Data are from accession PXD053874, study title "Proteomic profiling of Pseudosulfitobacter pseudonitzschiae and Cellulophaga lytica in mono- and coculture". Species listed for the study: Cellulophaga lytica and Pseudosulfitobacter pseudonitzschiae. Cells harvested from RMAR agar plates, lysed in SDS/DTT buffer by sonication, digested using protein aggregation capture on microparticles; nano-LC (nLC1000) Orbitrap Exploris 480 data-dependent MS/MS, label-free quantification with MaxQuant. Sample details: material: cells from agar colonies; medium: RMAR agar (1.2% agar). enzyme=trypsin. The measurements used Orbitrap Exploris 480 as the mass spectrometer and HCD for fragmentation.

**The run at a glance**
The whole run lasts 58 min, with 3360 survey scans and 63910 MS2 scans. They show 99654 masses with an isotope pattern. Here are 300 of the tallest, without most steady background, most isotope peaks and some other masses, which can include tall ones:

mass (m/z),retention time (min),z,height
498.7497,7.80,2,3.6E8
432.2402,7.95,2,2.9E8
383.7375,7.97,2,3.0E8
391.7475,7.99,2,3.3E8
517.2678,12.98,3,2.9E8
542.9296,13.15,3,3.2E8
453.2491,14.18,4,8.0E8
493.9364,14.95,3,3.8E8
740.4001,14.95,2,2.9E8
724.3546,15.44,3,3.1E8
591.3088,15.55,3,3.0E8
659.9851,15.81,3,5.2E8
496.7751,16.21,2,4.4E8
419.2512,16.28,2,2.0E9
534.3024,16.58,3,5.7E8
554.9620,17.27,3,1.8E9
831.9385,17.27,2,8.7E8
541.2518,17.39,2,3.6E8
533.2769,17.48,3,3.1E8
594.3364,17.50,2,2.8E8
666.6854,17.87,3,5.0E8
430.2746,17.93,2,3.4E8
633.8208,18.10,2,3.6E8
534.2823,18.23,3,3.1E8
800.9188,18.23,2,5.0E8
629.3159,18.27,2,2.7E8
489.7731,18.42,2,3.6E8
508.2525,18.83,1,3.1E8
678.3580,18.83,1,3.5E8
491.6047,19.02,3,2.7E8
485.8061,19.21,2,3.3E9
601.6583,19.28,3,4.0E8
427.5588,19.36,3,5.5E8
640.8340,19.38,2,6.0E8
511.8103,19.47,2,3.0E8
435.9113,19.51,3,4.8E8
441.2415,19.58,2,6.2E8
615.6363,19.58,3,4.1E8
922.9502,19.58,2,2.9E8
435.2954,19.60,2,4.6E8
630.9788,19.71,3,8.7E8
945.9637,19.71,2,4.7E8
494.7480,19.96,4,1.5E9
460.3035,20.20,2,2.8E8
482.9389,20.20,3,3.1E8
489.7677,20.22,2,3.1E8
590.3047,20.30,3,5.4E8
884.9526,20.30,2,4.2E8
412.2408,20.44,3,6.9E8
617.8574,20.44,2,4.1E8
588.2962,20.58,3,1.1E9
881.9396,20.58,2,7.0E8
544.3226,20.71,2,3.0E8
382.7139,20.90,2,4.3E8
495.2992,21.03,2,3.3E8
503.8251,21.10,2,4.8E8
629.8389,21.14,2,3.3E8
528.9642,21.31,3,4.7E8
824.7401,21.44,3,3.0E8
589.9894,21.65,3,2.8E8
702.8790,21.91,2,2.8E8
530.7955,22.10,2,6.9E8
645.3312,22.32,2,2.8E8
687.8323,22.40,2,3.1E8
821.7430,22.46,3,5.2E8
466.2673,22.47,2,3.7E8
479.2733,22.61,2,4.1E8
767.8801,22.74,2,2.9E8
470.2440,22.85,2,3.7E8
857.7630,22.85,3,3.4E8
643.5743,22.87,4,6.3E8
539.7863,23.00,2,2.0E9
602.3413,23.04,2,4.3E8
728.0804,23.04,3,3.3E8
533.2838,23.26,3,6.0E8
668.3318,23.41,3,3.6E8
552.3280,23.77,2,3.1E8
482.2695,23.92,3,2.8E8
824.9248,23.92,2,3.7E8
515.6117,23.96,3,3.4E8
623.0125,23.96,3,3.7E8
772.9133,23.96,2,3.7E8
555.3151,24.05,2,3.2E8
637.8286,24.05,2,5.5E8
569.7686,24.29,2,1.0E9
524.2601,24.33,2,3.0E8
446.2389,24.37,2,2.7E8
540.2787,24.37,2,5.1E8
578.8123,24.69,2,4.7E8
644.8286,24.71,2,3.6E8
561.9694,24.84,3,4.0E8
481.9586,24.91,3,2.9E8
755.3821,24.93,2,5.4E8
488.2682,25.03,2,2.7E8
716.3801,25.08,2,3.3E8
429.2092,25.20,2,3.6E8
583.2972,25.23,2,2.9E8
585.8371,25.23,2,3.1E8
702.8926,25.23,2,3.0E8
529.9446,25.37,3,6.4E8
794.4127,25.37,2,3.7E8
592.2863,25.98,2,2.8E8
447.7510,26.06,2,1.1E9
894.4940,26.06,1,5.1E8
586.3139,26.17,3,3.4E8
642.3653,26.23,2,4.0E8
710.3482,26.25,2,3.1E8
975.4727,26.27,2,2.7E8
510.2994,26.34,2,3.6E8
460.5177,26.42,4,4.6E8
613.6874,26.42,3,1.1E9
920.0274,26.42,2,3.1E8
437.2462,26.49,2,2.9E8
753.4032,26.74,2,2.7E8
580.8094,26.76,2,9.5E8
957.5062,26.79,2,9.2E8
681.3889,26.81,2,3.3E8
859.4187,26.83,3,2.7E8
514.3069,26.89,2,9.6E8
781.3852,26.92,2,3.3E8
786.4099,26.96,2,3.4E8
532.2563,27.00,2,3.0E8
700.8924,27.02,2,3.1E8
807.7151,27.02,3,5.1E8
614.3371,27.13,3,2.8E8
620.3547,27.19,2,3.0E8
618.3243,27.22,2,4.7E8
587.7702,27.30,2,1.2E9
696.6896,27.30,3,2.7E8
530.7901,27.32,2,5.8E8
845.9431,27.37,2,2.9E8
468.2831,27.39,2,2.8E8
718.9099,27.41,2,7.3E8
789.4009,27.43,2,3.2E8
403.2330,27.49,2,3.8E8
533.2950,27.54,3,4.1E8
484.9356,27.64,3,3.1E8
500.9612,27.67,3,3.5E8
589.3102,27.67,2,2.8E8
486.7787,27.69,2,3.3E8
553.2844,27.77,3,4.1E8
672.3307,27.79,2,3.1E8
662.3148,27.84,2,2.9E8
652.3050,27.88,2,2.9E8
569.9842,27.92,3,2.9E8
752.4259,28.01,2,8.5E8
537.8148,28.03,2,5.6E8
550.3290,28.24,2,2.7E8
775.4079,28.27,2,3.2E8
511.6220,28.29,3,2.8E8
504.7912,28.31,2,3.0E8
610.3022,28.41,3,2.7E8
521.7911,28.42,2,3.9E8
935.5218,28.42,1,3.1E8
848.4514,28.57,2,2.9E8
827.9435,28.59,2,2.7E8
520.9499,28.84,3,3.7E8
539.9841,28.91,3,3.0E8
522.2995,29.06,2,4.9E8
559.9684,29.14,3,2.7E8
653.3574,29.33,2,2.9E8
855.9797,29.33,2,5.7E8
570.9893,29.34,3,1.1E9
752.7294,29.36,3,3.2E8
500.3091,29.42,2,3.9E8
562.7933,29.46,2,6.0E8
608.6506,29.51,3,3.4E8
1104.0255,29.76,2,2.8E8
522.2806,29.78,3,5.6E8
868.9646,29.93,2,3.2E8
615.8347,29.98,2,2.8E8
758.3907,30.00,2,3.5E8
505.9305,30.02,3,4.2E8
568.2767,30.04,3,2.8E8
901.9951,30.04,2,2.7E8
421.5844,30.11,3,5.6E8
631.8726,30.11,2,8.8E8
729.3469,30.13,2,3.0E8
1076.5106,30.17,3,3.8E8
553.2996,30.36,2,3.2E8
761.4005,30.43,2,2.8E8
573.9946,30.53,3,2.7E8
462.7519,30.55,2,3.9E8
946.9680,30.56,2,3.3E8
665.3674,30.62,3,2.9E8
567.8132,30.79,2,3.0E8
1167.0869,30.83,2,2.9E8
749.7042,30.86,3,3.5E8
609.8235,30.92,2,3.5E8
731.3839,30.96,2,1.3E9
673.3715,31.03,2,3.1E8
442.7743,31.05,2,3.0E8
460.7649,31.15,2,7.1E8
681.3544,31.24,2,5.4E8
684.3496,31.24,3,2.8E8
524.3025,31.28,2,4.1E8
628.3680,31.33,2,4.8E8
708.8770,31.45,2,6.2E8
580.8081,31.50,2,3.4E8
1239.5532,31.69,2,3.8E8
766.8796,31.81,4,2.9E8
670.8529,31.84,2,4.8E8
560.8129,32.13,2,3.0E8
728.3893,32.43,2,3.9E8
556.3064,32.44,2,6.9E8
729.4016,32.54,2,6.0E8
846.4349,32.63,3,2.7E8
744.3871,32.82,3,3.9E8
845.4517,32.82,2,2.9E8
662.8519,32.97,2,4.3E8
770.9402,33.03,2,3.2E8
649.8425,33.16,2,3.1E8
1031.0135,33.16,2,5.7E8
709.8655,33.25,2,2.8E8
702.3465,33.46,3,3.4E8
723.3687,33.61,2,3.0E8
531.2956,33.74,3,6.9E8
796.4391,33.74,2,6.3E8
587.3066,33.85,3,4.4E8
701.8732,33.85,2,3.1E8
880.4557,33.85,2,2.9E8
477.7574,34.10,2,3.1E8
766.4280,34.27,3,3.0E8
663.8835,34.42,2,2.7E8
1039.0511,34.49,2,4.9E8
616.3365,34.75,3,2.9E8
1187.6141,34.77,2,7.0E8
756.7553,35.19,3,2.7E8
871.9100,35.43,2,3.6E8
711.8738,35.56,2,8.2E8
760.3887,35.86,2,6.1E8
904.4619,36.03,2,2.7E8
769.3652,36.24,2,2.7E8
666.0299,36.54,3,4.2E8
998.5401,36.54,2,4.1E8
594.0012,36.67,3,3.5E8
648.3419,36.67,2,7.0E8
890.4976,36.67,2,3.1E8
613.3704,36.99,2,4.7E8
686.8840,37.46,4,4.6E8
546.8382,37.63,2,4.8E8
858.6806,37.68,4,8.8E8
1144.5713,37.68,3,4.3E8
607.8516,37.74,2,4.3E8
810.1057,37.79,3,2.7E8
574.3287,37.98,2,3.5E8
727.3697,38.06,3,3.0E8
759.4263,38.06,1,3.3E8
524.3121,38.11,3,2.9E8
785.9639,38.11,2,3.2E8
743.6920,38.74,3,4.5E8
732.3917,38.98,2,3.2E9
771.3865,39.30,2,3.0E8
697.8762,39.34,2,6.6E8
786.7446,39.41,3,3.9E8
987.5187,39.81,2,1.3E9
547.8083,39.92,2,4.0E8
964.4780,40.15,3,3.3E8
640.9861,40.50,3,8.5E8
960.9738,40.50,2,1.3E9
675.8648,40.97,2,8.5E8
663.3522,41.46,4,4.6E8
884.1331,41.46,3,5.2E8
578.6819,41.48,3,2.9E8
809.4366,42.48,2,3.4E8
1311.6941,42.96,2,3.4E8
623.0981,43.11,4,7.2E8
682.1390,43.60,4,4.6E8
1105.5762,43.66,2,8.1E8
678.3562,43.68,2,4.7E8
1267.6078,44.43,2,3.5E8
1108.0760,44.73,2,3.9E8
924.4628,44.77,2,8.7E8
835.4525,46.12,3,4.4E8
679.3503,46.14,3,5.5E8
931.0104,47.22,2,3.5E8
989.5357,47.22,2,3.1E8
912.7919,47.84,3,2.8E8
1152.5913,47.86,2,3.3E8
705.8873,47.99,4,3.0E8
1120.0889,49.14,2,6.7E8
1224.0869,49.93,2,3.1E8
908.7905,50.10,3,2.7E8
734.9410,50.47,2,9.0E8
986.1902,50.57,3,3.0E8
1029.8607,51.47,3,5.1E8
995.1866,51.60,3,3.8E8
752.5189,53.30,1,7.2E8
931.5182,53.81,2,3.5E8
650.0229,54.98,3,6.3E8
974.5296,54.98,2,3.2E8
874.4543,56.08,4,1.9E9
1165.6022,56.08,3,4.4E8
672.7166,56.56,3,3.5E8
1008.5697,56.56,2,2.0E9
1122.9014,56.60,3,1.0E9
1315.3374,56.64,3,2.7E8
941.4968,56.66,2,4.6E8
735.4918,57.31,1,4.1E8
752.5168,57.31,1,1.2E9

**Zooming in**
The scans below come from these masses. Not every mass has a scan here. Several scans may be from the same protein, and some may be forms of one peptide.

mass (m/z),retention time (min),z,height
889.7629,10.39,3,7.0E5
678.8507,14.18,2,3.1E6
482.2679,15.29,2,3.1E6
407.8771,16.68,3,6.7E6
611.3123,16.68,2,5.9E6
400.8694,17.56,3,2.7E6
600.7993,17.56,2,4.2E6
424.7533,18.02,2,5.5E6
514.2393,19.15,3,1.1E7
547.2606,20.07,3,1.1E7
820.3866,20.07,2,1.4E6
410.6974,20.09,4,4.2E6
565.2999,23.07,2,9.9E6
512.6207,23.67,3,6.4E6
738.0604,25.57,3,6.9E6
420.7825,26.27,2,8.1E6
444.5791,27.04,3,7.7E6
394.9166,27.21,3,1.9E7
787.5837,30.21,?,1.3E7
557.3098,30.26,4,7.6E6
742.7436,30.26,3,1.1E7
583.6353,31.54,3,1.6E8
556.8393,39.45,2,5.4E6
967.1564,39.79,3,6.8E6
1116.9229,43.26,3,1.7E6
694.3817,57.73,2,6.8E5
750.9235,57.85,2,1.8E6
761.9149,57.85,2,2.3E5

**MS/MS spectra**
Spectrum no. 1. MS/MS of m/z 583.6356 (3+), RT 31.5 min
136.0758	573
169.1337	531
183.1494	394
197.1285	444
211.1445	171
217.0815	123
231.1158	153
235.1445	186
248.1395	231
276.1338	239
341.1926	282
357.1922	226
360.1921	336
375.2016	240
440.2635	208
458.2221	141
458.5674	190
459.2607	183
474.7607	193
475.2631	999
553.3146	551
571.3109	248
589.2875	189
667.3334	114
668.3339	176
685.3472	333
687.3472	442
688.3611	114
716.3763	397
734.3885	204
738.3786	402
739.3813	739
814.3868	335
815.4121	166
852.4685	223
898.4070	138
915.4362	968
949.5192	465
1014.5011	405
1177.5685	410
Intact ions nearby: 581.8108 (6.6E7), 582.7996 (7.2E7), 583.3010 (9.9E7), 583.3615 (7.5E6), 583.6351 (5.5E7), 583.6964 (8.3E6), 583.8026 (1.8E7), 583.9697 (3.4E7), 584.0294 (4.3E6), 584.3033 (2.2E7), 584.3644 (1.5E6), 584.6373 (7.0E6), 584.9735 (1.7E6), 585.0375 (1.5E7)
Ranked matches: no reliable match
Seems to contain ions of: QFVPVYVTENMVGHK, 3+, precursor 583.30. Ions: b2 276.1338, y3 341.1926, b3 375.2016, y4 440.2635, y6 685.3472, b6 734.3885, y7 814.3868, y8 915.4362, y9 1014.5011, y10 1177.5685

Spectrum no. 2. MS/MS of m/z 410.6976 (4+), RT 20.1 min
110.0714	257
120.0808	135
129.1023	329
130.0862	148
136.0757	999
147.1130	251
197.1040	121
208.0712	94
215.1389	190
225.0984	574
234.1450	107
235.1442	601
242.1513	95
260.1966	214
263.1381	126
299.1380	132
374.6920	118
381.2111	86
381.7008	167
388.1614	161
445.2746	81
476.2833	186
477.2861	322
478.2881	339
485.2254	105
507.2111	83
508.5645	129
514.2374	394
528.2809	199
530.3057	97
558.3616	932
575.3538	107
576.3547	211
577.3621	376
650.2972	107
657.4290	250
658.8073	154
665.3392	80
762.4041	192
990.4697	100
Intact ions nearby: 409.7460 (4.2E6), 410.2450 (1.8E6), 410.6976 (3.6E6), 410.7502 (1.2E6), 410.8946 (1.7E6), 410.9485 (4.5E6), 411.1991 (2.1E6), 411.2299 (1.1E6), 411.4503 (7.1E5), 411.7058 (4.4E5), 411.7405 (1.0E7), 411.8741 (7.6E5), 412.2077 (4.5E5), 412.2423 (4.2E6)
Ranked matches: {"VSHYYNNPHFFSK": "99%"}
Source protein: FAD-dependent pyridine nucleotide-disulfide oxidoreductase (Celly_2031, F0RDU2)
Explained peaks:
ion	m/z
y1	147.1130
y2	234.1450
y3	381.2111
y4	528.2809
y5	665.3392
y6	762.4041
y6^2+	381.7008
y8	990.4697
y10^2+	658.8073
y11^3+	485.2254
y12^3+	514.2374
b5	650.2972
y1-H2O	129.1023
y1-NH3	130.0862
internal SHY	388.1614
imm(H)	110.0714
imm(F)	120.0808
imm(Y)	136.0757

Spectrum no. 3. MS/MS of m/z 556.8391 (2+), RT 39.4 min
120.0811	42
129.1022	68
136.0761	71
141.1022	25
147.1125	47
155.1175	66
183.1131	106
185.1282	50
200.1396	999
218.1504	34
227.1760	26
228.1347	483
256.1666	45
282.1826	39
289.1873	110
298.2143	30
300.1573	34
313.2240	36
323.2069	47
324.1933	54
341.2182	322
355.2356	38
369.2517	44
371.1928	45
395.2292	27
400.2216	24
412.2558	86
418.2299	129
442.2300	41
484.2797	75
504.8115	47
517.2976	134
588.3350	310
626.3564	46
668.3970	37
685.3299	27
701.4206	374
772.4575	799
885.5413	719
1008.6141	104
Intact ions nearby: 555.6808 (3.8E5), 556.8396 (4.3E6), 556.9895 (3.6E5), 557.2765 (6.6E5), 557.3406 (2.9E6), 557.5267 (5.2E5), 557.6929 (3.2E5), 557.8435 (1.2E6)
Ranked matches: {"NLLALAVEAAK": "99%"}
Source protein: methylmalonyl-CoA mutase (Celly_0246, F0RH43)
Explained peaks:
ion	m/z
y1	147.1125
y2	218.1504
y3	289.1873
y4	418.2299
y5	517.2976
y6	588.3350
y7	701.4206
y8	772.4575
y9	885.5413
b2	228.1347
b3	341.2182
b4	412.2558
y1-H2O	129.1022
y4-H2O	400.2216
b3-H2O	323.2069
b3-NH3	324.1933
b4-NH3	395.2292
a2	200.1396
a3	313.2240
internal LA	185.1282
internal LL	227.1760
internal ALA	256.1666
internal LLA	298.2143
internal AVE	300.1573
internal ALAV	355.2356
internal LALA	369.2517
internal AVEA	371.1928

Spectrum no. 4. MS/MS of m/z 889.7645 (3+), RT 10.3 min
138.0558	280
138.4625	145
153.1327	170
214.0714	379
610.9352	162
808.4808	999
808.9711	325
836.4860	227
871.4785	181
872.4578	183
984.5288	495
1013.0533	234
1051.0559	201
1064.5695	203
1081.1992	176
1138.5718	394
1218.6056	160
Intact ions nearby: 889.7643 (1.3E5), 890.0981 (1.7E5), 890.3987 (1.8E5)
Ranked matches: unassigned

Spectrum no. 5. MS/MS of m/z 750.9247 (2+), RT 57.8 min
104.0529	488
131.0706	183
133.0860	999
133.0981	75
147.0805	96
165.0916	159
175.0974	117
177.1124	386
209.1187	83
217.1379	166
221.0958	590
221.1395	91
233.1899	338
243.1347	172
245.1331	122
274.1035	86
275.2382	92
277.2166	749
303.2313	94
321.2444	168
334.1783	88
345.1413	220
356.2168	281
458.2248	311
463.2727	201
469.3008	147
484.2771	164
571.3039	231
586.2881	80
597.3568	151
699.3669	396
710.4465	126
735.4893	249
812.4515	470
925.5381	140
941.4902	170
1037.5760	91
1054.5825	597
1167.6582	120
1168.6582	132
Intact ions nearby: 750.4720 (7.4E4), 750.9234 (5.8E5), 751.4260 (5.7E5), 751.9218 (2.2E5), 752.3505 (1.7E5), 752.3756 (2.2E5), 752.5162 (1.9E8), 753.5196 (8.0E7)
Ranked matches: {"ISDAAIQILEILMA": "99%"}
Source protein: methylmalonyl-CoA mutase (Celly_0246, F0RH43)
Explained peaks:
ion	m/z
y2	221.0958
y3	334.1783
b5	458.2248
b6	571.3039
b7	699.3669
b8	812.4515
b9	925.5381
b10	1054.5825
b11	1167.6582
y11-NH3	1168.6582
internal SDA	274.1035
internal SDAA	345.1413
internal ILE	356.2168
internal ILEI	469.3008
internal QILE	484.2771
imm(M)	104.0529

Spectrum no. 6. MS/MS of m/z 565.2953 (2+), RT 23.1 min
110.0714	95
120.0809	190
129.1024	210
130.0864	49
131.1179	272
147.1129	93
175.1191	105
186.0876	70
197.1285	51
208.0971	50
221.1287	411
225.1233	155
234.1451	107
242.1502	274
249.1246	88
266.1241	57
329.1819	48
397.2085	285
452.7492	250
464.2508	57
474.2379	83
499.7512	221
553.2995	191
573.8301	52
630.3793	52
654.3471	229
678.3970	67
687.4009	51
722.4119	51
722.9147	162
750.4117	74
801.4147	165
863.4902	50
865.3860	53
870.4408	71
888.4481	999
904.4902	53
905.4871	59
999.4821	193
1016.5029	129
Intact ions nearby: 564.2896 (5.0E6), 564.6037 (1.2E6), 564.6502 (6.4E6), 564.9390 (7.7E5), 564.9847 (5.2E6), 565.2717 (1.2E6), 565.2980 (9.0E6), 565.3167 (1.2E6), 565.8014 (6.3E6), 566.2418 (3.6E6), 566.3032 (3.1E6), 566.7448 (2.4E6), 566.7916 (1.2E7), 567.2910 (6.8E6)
Ranked matches: {"IQSFTGVYSK": "90%"}
Source protein: methylmalonyl-CoA mutase (Celly_0246, F0RH43)
Explained peaks:
ion	m/z
y1	147.1129
y2	234.1451
y3	397.2085
y5	553.2995
y6	654.3471
y7	801.4147
y8	888.4481
y9	1016.5029
b2	242.1502
b3	329.1819
y1-H2O	129.1024
y1-NH3	130.0864
y8-H2O	870.4408
y9-NH3	999.4821
y9-H2O^2+	499.7512
b2-NH3	225.1233
internal FT-CO	221.1287
internal FT	249.1246
imm(F)	120.0809

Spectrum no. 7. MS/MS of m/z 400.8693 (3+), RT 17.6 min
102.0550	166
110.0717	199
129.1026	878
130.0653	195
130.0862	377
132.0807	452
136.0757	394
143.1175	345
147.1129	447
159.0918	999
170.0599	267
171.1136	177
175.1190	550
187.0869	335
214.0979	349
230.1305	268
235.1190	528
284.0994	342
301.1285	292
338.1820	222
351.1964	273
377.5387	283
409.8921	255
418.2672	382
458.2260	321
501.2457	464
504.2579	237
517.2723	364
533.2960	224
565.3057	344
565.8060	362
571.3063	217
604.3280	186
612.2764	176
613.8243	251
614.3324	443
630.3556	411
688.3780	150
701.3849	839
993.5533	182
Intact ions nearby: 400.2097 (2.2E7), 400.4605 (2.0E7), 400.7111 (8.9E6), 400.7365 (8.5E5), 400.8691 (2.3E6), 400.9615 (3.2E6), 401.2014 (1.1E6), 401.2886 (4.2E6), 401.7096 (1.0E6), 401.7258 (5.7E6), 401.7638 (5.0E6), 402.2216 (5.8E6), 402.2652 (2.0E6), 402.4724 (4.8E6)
Ranked matches: {"KEEALEYYR": "99%"}
Source protein: FAD-dependent pyridine nucleotide-disulfide oxidoreductase (Celly_2031, F0RDU2)
Explained peaks:
ion	m/z
y1	175.1190
y2	338.1820
y3	501.2457
b4	458.2260
b5	571.3063
y4-H2O	612.2764
imm(E)	102.0550
imm(Y)	136.0757
Probable co-eluting peptide: AWNPHYKPADTGLK, 4+, precursor 400.21. Ions: y1 147.1129, y4 418.2672, y5 533.2960, y6 604.3280, y7 701.3849

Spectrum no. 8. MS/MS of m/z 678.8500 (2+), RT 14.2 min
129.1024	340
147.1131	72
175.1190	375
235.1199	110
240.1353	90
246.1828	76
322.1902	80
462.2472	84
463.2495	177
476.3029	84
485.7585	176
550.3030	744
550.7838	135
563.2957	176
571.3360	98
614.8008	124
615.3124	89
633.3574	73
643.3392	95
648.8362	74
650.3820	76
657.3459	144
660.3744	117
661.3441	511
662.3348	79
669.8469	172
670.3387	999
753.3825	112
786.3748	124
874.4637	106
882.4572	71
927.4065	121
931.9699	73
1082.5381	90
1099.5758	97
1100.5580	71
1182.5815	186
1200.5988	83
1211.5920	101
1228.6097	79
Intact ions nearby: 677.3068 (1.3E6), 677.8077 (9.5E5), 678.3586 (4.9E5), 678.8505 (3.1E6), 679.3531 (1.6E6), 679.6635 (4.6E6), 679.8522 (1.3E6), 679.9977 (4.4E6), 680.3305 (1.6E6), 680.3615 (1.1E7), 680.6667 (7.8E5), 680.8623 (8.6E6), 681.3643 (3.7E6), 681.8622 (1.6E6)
Ranked matches: {"KEEALEYYRR": "99%"}
Source protein: FAD-dependent pyridine nucleotide-disulfide oxidoreductase (Celly_2031, F0RDU2)
Explained peaks:
ion	m/z
y1	175.1190
y4	657.3459
y7^2+	485.7585
y9^2+	614.8008
b9	1182.5815
b2-H2O	240.1353
prec-H2O^2+	669.8469
prec-NH3^2+	670.3387

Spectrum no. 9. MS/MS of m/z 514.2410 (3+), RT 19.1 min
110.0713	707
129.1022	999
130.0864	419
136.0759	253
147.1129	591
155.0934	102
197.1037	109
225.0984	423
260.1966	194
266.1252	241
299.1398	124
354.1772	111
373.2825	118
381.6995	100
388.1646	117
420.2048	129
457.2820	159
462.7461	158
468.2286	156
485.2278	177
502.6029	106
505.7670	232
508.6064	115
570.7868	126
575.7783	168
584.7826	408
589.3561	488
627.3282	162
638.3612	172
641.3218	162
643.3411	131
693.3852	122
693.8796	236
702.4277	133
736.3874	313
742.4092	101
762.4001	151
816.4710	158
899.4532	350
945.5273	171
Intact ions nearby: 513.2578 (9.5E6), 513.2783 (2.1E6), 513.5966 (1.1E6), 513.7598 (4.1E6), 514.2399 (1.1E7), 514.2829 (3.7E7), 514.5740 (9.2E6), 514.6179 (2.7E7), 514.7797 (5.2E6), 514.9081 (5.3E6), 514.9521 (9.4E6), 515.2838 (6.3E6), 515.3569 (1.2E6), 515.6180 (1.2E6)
Against scan 2, this peptide measures about 99.06 Da lighter. Shared peaks include that scan's y1, y6, y6^2+ and y11^3+.
Ranked matches: {"SHYYNNPHFFSK": "50%"}
Source protein: FAD-dependent pyridine nucleotide-disulfide oxidoreductase (Celly_2031, F0RDU2), if the peptide is right
Explained peaks:
ion	m/z
y1	147.1129
y6	762.4001
y6^2+	381.6995
y11^3+	485.2278
b2	225.0984
b3	388.1646
y1-H2O	129.1022
y1-NH3	130.0864
a2	197.1037
imm(H)	110.0713
imm(Y)	136.0759

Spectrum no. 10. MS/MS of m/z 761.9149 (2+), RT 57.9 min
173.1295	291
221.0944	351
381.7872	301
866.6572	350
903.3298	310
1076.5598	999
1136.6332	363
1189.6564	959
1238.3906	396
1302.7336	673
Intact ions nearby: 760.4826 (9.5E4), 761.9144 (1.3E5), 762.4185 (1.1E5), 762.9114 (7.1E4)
Ranked matches: {"ISDAAIQILEILMA + a sodium ion in place of a proton (+21.982 Da) (site open)": "40%"}
Source protein: methylmalonyl-CoA mutase (Celly_0246, F0RH43), if the peptide is right
Explained peaks:
ion	m/z
y2	221.0944
y10	1136.6332
b10	1076.5598
b11	1189.6564
b12	1302.7336
a2	173.1295

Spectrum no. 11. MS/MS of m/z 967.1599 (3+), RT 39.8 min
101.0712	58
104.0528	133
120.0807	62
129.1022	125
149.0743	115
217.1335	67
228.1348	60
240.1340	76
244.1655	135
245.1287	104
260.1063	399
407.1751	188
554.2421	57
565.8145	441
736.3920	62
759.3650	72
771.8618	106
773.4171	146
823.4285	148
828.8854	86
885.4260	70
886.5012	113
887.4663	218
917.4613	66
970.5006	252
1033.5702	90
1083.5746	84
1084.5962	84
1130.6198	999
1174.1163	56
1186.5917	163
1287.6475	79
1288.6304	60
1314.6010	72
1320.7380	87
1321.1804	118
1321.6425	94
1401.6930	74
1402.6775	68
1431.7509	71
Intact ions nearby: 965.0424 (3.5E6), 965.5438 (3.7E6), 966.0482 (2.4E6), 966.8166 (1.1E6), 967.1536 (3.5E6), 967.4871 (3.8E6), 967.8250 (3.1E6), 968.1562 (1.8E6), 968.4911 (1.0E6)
Ranked matches: {"MQFFSSSEKLEIDNIPFISNEAKPK": "90%"}
Source protein: FAD-dependent pyridine nucleotide-disulfide oxidoreductase (Celly_2031, F0RDU2)
Explained peaks:
ion	m/z
y2	244.1655
y7	773.4171
y8	886.5012
y9	1033.5702
y10	1130.6198
y10^2+	565.8145
b2	260.1063
b3	407.1751
b4	554.2421
b11	1314.6010
b13^2+	771.8618
b14^2+	828.8854
b15^2+	885.4260
y1-H2O	129.1022
internal PF-CO	217.1335
internal NI	228.1348
internal PF	245.1287
imm(Q)	101.0712
imm(M)	104.0528
imm(F)	120.0807

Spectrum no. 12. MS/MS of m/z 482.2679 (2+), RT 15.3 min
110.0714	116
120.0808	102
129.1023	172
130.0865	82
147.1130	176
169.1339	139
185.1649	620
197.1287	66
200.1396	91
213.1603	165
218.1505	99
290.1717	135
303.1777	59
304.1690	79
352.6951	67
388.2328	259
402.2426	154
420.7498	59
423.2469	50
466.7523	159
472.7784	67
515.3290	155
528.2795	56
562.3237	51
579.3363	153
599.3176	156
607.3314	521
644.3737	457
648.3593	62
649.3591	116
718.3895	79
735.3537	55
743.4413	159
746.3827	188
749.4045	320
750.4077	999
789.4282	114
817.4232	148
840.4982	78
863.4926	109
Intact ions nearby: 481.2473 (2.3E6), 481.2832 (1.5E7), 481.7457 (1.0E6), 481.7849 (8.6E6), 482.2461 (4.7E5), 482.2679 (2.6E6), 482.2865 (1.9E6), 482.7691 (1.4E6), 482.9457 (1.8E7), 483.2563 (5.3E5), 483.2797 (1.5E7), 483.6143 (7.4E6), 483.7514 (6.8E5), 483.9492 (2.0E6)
Ranked matches: {"LVDRDFAK": "60%"}
Source protein: Quinate/shikimate dehydrogenase (NAD(+)) (aroE, A0A221JVY5, Pseudosulfitobacter pseudonitzschiae), if the peptide is right
Explained peaks:
ion	m/z
y1	147.1130
y2	218.1505
b2	213.1603
b5	599.3176
b6	746.3827
b7	817.4232
y1-H2O	129.1023
y1-NH3	130.0865
y2-H2O	200.1396
a2	185.1649
a6	718.3895
a7	789.4282
imm(F)	120.0808
Probable co-eluting peptide: ALREHPVEIVGAR, 3+, precursor 482.94. Ions: y3 303.1777, y5 515.3290, b5 607.3314, y6 644.3737, y7 743.4413, y8 840.4982

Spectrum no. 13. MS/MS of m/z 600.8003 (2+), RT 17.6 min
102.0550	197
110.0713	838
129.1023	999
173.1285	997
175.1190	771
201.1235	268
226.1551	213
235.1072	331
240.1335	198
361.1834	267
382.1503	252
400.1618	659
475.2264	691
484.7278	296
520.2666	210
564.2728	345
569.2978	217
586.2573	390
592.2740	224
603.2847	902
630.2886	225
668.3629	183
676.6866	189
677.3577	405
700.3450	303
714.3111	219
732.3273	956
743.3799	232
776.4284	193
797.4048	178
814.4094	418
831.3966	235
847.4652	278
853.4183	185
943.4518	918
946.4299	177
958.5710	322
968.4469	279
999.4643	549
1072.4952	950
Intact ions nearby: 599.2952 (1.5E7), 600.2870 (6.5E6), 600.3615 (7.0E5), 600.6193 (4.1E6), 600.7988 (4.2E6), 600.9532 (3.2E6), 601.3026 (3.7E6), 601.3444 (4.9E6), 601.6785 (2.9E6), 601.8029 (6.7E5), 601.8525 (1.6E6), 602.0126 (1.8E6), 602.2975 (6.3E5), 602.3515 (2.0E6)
Ranked matches: {"KEEALEYYR": "99%"}
Source protein: FAD-dependent pyridine nucleotide-disulfide oxidoreductase (Celly_2031, F0RDU2)
Explained peaks:
ion	m/z
y1	175.1190
y4	630.2886
y5	743.3799
y6	814.4094
y7	943.4518
y8	1072.4952
b6	700.3450
b2-H2O	240.1335
imm(E)	102.0550
Probable co-eluting peptide: DFHPKVEDVEQNADR, 3+, precursor 600.29. Ions: y3 361.1834, b3 400.1618, y4 475.2264, y5 603.2847, y6 732.3273, y7 831.3966, b7 853.4183, b8 968.4469

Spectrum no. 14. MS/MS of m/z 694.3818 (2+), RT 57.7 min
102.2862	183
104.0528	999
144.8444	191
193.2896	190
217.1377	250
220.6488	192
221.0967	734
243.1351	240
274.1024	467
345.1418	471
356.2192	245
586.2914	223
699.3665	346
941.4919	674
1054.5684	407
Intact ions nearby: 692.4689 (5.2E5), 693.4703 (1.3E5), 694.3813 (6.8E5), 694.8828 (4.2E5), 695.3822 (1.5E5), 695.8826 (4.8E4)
Compared with scan 5, this peptide measures about 113.09 Da lighter. Shared peaks include that scan's y2. Shifted by that mass: scan 5's b5 to 345.1418 (b4 here), b7 to 586.2914 (b6 here), b8 to 699.3665 (b7 here), b10 to 941.4919 (b9 here), b11 to 1054.5684 (b10 here).
Ranked matches: {"SDAAIQILEILMA": "99%"}
Source protein: methylmalonyl-CoA mutase (Celly_0246, F0RH43)
Explained peaks:
ion	m/z
y2	221.0967
b3	274.1024
b4	345.1418
b6	586.2914
b7	699.3665
b9	941.4919
b10	1054.5684
internal LE	243.1351
internal ILE	356.2192
imm(M)	104.0528

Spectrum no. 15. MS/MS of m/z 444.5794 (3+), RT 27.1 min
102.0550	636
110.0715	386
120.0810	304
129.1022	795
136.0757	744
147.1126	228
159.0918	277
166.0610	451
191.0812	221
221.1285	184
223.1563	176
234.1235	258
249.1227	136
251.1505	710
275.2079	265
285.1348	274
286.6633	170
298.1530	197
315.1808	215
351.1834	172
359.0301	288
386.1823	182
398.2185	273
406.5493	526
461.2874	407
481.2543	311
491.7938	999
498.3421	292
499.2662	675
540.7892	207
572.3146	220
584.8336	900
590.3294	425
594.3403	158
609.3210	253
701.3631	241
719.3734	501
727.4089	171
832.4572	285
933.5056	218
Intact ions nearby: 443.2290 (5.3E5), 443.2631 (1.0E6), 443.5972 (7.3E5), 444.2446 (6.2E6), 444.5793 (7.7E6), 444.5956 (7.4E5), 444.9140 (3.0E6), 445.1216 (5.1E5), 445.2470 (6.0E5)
Ranked matches: {"IHFTLEEWKK selected as M+1": "90%"}
Explained peaks:
ion	m/z
y1	147.1126
y2	275.2079
y3	461.2874
y4	590.3294
y5	719.3734
y6	832.4572
y7	933.5056
y8^2+	540.7892
y9^2+	609.3210
y9^3+	406.5493
b2	251.1505
b3	398.2185
b4	499.2662
y1-H2O	129.1022
y4-H2O	572.3146
y4-H2O^2+	286.6633
y5-H2O	701.3631
y5-H2O^2+	351.1834
b4-H2O	481.2543
b5-H2O	594.3403
a2	223.1563
internal FT-CO	221.1285
internal FT	249.1227
internal HF	285.1348
internal WK	315.1808
internal HFT	386.1823
imm(E)	102.0550
imm(H)	110.0715
imm(F)	120.0810
imm(W)	159.0918

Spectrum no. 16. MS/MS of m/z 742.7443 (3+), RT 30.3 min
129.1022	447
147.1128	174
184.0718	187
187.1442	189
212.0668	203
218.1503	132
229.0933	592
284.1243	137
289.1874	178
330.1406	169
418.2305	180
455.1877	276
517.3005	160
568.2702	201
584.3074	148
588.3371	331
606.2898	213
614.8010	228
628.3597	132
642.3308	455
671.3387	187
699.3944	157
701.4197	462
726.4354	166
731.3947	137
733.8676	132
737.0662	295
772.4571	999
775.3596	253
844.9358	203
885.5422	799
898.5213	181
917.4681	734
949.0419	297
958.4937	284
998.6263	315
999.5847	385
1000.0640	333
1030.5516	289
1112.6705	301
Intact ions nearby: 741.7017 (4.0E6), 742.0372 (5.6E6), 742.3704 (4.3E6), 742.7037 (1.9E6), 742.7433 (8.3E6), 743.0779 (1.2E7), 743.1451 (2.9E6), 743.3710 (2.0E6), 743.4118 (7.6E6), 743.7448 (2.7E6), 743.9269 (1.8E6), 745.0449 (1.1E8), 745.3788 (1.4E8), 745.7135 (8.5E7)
Relative to scan 3, the neutral mass is about 1113.55 Da heavier. Recurring here: that scan's y2, y3, y4, y5, y6, y7, y8 and y9.
Ranked matches: {"NNTTSKEPNKNLLALAVEAAK": "99%"}
Source protein: methylmalonyl-CoA mutase (Celly_0246, F0RH43)
Explained peaks:
ion	m/z
y1	147.1128
y2	218.1503
y3	289.1874
y4	418.2305
y5	517.3005
y6	588.3371
y7	701.4197
y8	772.4571
y9	885.5422
y10	998.6263
y11	1112.6705
y14^2+	726.4354
y17^2+	898.5213
y18^2+	949.0419
b2	229.0933
b3	330.1406
b7	775.3596
b11^2+	614.8010
b12^2+	671.3387
y1-H2O	129.1022
b2-NH3	212.0668
b11-NH3^2+	606.2898
prec-NH3^3+	737.0662

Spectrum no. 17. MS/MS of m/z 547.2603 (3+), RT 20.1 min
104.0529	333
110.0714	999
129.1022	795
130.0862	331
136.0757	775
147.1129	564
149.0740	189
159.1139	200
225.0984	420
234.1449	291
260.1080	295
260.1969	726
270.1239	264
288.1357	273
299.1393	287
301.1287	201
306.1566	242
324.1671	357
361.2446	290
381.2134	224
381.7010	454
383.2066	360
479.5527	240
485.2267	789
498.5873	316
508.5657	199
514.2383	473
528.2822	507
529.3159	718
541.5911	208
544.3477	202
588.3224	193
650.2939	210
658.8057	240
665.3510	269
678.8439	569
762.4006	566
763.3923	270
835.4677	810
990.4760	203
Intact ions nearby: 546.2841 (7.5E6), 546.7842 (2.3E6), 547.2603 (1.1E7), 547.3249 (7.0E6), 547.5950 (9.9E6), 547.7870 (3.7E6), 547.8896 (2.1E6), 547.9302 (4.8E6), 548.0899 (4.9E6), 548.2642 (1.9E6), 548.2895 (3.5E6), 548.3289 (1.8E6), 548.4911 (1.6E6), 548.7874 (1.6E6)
The same neutral mass as scan 2, in a different charge state and at about the same time. The peaks in common include scan 2's y3, y4, y6, y6^2+, y8, y10^2+, y11^3+ and y12^3+.
Ranked matches: {"VSHYYNNPHFFSK": "99%"}
Source protein: FAD-dependent pyridine nucleotide-disulfide oxidoreductase (Celly_2031, F0RDU2)
Explained peaks:
ion	m/z
y1	147.1129
y2	234.1449
y3	381.2134
y4	528.2822
y6	762.4006
y6^2+	381.7010
y8	990.4760
y10^2+	658.8057
y11^3+	485.2267
y12^3+	514.2383
b3	324.1671
b5	650.2939
y1-H2O	129.1022
y1-NH3	130.0862
b3-H2O	306.1566
a2	159.1139
internal SH	225.0984
internal HY	301.1287
imm(H)	110.0714
imm(Y)	136.0757

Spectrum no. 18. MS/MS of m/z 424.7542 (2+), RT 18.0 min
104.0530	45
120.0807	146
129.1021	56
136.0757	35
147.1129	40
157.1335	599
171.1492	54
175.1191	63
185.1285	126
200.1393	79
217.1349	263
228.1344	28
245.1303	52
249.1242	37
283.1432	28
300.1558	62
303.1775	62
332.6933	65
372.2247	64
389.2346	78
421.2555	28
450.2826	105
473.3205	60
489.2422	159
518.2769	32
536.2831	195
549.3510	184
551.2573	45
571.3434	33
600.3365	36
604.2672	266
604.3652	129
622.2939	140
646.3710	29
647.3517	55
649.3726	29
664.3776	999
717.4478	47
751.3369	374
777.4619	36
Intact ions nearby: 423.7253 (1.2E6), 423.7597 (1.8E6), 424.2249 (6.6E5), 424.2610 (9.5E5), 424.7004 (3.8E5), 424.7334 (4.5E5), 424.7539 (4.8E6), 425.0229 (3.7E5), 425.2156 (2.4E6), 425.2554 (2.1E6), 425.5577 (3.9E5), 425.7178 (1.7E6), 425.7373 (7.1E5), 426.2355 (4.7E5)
Ranked matches: {"LADVFRK": "70%", "ALDVFRK": "15%"}
Source protein: Demethylrebeccamycin-D-glucose O-methyltransferase (rebM, A0A221K9Q7, Pseudosulfitobacter pseudonitzschiae), if the peptide is right
Explained peaks for the leading candidate:
ion	m/z
y1	147.1129
y3	450.2826
y4	549.3510
y5	664.3776
y5^2+	332.6933
b2	185.1285
b3	300.1558
y1-H2O	129.1021
y5-H2O	646.3710
y5-NH3	647.3517
a2	157.1335
imm(F)	120.0807

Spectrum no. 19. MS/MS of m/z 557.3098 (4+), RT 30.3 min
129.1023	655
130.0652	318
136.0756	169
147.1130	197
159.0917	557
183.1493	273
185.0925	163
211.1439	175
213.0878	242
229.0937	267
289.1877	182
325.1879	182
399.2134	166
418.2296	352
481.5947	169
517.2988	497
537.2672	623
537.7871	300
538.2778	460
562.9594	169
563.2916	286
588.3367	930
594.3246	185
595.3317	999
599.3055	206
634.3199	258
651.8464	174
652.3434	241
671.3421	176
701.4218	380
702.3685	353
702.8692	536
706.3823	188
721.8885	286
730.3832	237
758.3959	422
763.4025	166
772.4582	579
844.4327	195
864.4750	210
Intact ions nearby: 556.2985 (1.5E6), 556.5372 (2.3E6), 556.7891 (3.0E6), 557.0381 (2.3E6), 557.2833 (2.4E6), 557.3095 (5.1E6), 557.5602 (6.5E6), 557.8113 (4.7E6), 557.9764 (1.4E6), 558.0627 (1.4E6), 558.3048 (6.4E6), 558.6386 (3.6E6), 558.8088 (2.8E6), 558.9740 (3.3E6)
The same neutral mass as scan 16, in a different charge state and at about the same time. Shared peaks include scan 16's b12^2+, y1, y3, y4, y5, y6, y7 and y8.
Ranked matches: {"NNTTSKEPNKNLLALAVEAAK": "90%"}
Source protein: methylmalonyl-CoA mutase (Celly_0246, F0RH43)
Explained peaks:
ion	m/z
y1	147.1130
y3	289.1877
y4	418.2296
y5	517.2988
y6	588.3367
y7	701.4218
y8	772.4582
b2	229.0937
b12^2+	671.3421
b14^2+	763.4025
y1-H2O	129.1023

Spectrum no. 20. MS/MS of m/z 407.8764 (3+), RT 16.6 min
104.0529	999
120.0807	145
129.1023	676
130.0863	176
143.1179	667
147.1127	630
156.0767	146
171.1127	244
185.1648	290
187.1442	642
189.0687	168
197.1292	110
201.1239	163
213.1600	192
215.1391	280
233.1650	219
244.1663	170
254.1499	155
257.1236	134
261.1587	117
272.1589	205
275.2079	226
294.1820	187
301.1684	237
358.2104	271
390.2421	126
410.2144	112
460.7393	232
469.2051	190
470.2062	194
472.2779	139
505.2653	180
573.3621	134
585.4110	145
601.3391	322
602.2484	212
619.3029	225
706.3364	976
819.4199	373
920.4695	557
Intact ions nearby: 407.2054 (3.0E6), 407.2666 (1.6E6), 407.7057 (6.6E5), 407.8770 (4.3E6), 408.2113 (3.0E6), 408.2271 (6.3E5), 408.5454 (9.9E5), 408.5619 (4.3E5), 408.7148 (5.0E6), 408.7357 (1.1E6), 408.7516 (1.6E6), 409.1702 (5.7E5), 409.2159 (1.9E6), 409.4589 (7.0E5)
Ranked matches: {"MGITLSNDDKK": "99%"}
Source protein: FAD-dependent pyridine nucleotide-disulfide oxidoreductase (Celly_2031, F0RDU2)
Explained peaks:
ion	m/z
y1	147.1127
y2	275.2079
y4	505.2653
y5	619.3029
y6	706.3364
y7	819.4199
y7^2+	410.2144
y8	920.4695
y8^2+	460.7393
b2	189.0687
y1-H2O	129.1023
y1-NH3	130.0863
internal GI-CO	143.1179
internal GI	171.1127
internal IT-CO	187.1442
internal IT-H2O	197.1292
internal LS	201.1239
internal IT	215.1391
internal GIT-H2O	254.1499
internal GIT	272.1589
imm(M)	104.0529

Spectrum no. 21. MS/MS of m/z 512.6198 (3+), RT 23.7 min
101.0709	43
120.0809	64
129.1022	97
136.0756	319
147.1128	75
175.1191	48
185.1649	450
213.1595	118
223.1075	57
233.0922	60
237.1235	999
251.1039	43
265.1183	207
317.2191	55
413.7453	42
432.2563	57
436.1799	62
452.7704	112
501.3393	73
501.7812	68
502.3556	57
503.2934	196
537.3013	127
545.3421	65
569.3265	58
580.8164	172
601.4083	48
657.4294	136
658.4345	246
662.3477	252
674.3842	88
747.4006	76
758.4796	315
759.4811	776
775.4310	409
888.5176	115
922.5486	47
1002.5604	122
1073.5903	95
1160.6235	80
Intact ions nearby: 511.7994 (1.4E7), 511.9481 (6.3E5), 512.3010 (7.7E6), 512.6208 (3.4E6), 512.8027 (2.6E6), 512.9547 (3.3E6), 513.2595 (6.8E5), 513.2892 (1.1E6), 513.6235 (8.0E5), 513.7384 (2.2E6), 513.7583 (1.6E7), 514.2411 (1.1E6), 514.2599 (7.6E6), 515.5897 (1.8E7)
Ranked matches: {"VIYSANITEIKER": "99%"}
Source protein: FAD-dependent pyridine nucleotide-disulfide oxidoreductase (Celly_2031, F0RDU2)
Explained peaks:
ion	m/z
y1	175.1191
y3	432.2563
y4	545.3421
y5	674.3842
y6	775.4310
y7	888.5176
y8	1002.5604
y8^2+	501.7812
y9	1073.5903
y9^2+	537.3013
y10	1160.6235
y10^2+	580.8164
y11^2+	662.3477
b2	213.1595
a2	185.1649
internal YSAN	436.1799
imm(Y)	136.0756
Probable co-eluting peptide: TYTGVALAVK, 2+, precursor 511.80. Ions: y1 147.1128, b2 265.1183, y3 317.2191, y5 501.3393, y7 657.4294, y8 758.4796

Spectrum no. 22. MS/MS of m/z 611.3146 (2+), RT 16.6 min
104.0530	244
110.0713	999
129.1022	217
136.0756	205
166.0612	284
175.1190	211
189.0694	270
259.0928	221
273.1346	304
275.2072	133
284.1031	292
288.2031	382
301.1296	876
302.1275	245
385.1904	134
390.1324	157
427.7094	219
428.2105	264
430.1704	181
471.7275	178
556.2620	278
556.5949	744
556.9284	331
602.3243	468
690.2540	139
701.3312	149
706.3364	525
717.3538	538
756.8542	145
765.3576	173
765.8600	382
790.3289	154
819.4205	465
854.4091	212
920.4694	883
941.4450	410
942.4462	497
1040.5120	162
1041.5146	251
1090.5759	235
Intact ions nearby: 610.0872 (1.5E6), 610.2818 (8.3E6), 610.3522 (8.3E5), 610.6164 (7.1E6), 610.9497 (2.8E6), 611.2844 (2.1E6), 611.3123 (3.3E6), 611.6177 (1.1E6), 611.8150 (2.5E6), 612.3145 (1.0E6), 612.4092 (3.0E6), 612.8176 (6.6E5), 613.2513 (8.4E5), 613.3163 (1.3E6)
Same neutral mass as scan 20, at another charge and at about the same time. Recurring here: scan 20's b2, y2, y6, y7 and y8.
Ranked matches: {"MGITLSNDDKK": "99%"}
Source protein: FAD-dependent pyridine nucleotide-disulfide oxidoreductase (Celly_2031, F0RDU2)
Explained peaks:
ion	m/z
y2	275.2072
y6	706.3364
y7	819.4205
y8	920.4694
y10	1090.5759
b2	189.0694
b7	717.3538
y1-H2O	129.1022
b4-H2O	385.1904
imm(M)	104.0530
Probable co-eluting peptide: YHEEMVVSHDANEIR, 3+, precursor 610.28. Ions: y1 175.1190, y2 288.2031, b2 301.1296, b3 430.1704, y5 602.3243, b5 690.2540, y7 854.4091, y8 941.4450, y9 1040.5120

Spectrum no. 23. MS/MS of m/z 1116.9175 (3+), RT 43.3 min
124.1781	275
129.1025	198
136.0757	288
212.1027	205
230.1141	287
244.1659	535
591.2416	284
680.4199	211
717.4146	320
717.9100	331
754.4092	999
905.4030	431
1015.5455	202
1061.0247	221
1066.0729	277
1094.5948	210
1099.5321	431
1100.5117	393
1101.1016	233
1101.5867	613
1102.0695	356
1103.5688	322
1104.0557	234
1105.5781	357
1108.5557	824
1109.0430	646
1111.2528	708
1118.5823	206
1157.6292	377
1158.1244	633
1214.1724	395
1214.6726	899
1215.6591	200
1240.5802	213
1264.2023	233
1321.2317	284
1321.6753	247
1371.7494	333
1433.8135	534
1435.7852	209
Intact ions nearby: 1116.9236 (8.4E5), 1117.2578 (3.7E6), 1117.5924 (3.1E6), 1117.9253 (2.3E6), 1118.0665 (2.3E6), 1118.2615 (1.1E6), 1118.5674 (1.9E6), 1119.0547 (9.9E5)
Ranked matches: {"QTYNTTNVIIATGFYDIPNKLNIPGENLPK": "60%"}
Source protein: FAD-dependent pyridine nucleotide-disulfide oxidoreductase (Celly_2031, F0RDU2), if the peptide is right
Explained peaks:
ion	m/z
y2	244.1659
y7	754.4092
y13	1433.8135
y13^2+	717.4146
y21^2+	1157.6292
y22^2+	1214.1724
b2	230.1141
y1-H2O	129.1025
b2-H2O	212.1027
b5-NH3	591.2416
b8-NH3	905.4030
prec-NH3^3+	1111.2528
imm(Y)	136.0757
y13^2+ isotope	717.9100
y21^2+ isotope	1158.1244
y22^2+ isotope	1214.6726

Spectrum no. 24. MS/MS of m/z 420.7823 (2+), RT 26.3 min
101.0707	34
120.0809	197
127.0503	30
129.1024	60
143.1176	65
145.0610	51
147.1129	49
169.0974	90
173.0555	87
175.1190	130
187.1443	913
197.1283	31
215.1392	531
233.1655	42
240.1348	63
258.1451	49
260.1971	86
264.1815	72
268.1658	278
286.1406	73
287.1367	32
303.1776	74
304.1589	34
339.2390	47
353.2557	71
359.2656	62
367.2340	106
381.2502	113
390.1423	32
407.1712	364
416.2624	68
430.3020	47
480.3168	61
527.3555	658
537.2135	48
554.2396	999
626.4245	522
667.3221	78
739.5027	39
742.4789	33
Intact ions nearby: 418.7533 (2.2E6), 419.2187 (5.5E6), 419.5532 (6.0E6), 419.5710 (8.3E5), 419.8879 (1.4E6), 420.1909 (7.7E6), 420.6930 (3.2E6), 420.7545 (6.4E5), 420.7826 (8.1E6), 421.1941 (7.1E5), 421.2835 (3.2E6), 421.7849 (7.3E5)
Ranked matches: {"TLVPAVIK": "99%"}
Source protein: methylmalonyl-CoA mutase (Celly_0246, F0RH43)
Explained peaks:
ion	m/z
y1	147.1129
y2	260.1971
y3	359.2656
y4	430.3020
y5	527.3555
y5^2+	264.1815
y6	626.4245
y7	739.5027
b2	215.1392
y1-H2O	129.1024
b2-H2O	197.1283
a2	187.1443
internal PA	169.0974
internal VPA	268.1658
internal VPAV	367.2340
internal LVPA	381.2502

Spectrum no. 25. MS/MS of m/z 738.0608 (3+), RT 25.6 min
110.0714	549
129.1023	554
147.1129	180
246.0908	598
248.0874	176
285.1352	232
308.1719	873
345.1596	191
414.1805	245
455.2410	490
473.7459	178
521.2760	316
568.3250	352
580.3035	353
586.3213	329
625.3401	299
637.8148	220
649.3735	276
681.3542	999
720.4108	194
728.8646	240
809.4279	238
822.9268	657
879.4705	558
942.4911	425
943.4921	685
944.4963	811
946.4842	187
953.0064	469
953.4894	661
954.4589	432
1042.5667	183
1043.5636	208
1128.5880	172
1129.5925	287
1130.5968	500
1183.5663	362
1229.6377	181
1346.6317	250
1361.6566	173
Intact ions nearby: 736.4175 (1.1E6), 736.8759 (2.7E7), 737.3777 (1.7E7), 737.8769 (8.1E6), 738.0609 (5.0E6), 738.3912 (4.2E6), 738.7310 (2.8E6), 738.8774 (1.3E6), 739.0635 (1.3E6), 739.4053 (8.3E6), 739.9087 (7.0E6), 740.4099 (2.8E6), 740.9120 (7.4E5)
Ranked matches: no peptide assigned

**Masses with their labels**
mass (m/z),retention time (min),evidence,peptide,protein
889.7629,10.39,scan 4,no label,-
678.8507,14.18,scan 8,KEEALEYYRR,FAD-dependent pyridine nucleotide-disulfide oxidoreductase (F0RDU2)
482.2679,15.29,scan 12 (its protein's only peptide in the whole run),LVDRDFAK (uncertain),"aroE, if the peptide is right (rests on one peptide)"
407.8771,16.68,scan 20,MGITLSNDDKK,FAD-dependent pyridine nucleotide-disulfide oxidoreductase (F0RDU2)
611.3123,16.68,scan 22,MGITLSNDDKK,FAD-dependent pyridine nucleotide-disulfide oxidoreductase (F0RDU2)
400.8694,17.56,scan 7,KEEALEYYR,FAD-dependent pyridine nucleotide-disulfide oxidoreductase (F0RDU2)
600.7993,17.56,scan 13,KEEALEYYR,FAD-dependent pyridine nucleotide-disulfide oxidoreductase (F0RDU2)
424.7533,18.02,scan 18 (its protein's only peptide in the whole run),LADVFRK (uncertain),"rebM, if the peptide is right (rests on one peptide)"
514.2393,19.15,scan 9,SHYYNNPHFFSK (uncertain),"FAD-dependent pyridine nucleotide-disulfide oxidoreductase (F0RDU2), if the peptide is right"
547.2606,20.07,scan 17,VSHYYNNPHFFSK,FAD-dependent pyridine nucleotide-disulfide oxidoreductase (F0RDU2)
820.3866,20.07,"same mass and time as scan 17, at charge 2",VSHYYNNPHFFSK,FAD-dependent pyridine nucleotide-disulfide oxidoreductase (F0RDU2)
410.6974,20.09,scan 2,VSHYYNNPHFFSK,FAD-dependent pyridine nucleotide-disulfide oxidoreductase (F0RDU2)
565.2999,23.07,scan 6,IQSFTGVYSK,methylmalonyl-CoA mutase (F0RH43)
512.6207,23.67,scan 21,VIYSANITEIKER,FAD-dependent pyridine nucleotide-disulfide oxidoreductase (F0RDU2)
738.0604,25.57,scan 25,no label,-
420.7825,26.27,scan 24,TLVPAVIK,methylmalonyl-CoA mutase (F0RH43)
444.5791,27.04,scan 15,IHFTLEEWKK selected as M+1,-
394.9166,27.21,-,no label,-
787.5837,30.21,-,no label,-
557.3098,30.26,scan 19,NNTTSKEPNKNLLALAVEAAK,methylmalonyl-CoA mutase (F0RH43)
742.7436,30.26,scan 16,NNTTSKEPNKNLLALAVEAAK,methylmalonyl-CoA mutase (F0RH43)
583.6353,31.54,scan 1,no label,-
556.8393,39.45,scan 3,NLLALAVEAAK,methylmalonyl-CoA mutase (F0RH43)
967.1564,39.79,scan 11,MQFFSSSEKLEIDNIPFISNEAKPK,FAD-dependent pyridine nucleotide-disulfide oxidoreductase (F0RDU2)
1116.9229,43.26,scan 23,QTYNTTNVIIATGFYDIPNKLNIPGENLPK (uncertain),"FAD-dependent pyridine nucleotide-disulfide oxidoreductase (F0RDU2), if the peptide is right"
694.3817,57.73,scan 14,SDAAIQILEILMA,methylmalonyl-CoA mutase (F0RH43)
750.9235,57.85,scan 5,ISDAAIQILEILMA,methylmalonyl-CoA mutase (F0RH43)
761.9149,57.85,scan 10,ISDAAIQILEILMA with a sodium ion in place of a proton (+21.982 Da); the site is not settled (only a guess),"methylmalonyl-CoA mutase (F0RH43), if the peptide is right"

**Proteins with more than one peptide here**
- Scans 2, 7, 8, 11, 13, 17, 20, 21 and 22: 6 peptides of FAD-dependent pyridine nucleotide-disulfide oxidoreductase (Celly_2031, F0RDU2). These scans cover residues 48-82, 144-156, 214-226 and 260-270 of its 321 residues. Scans 9 and 23 may belong here too.
- Scans 3, 5, 6, 14, 16, 19 and 24: 6 peptides of methylmalonyl-CoA mutase (Celly_0246, F0RH43). These scans cover residues 511-531, 554-563, 654-661 and 702-715 of its 715 residues. Scan 10 may belong here too.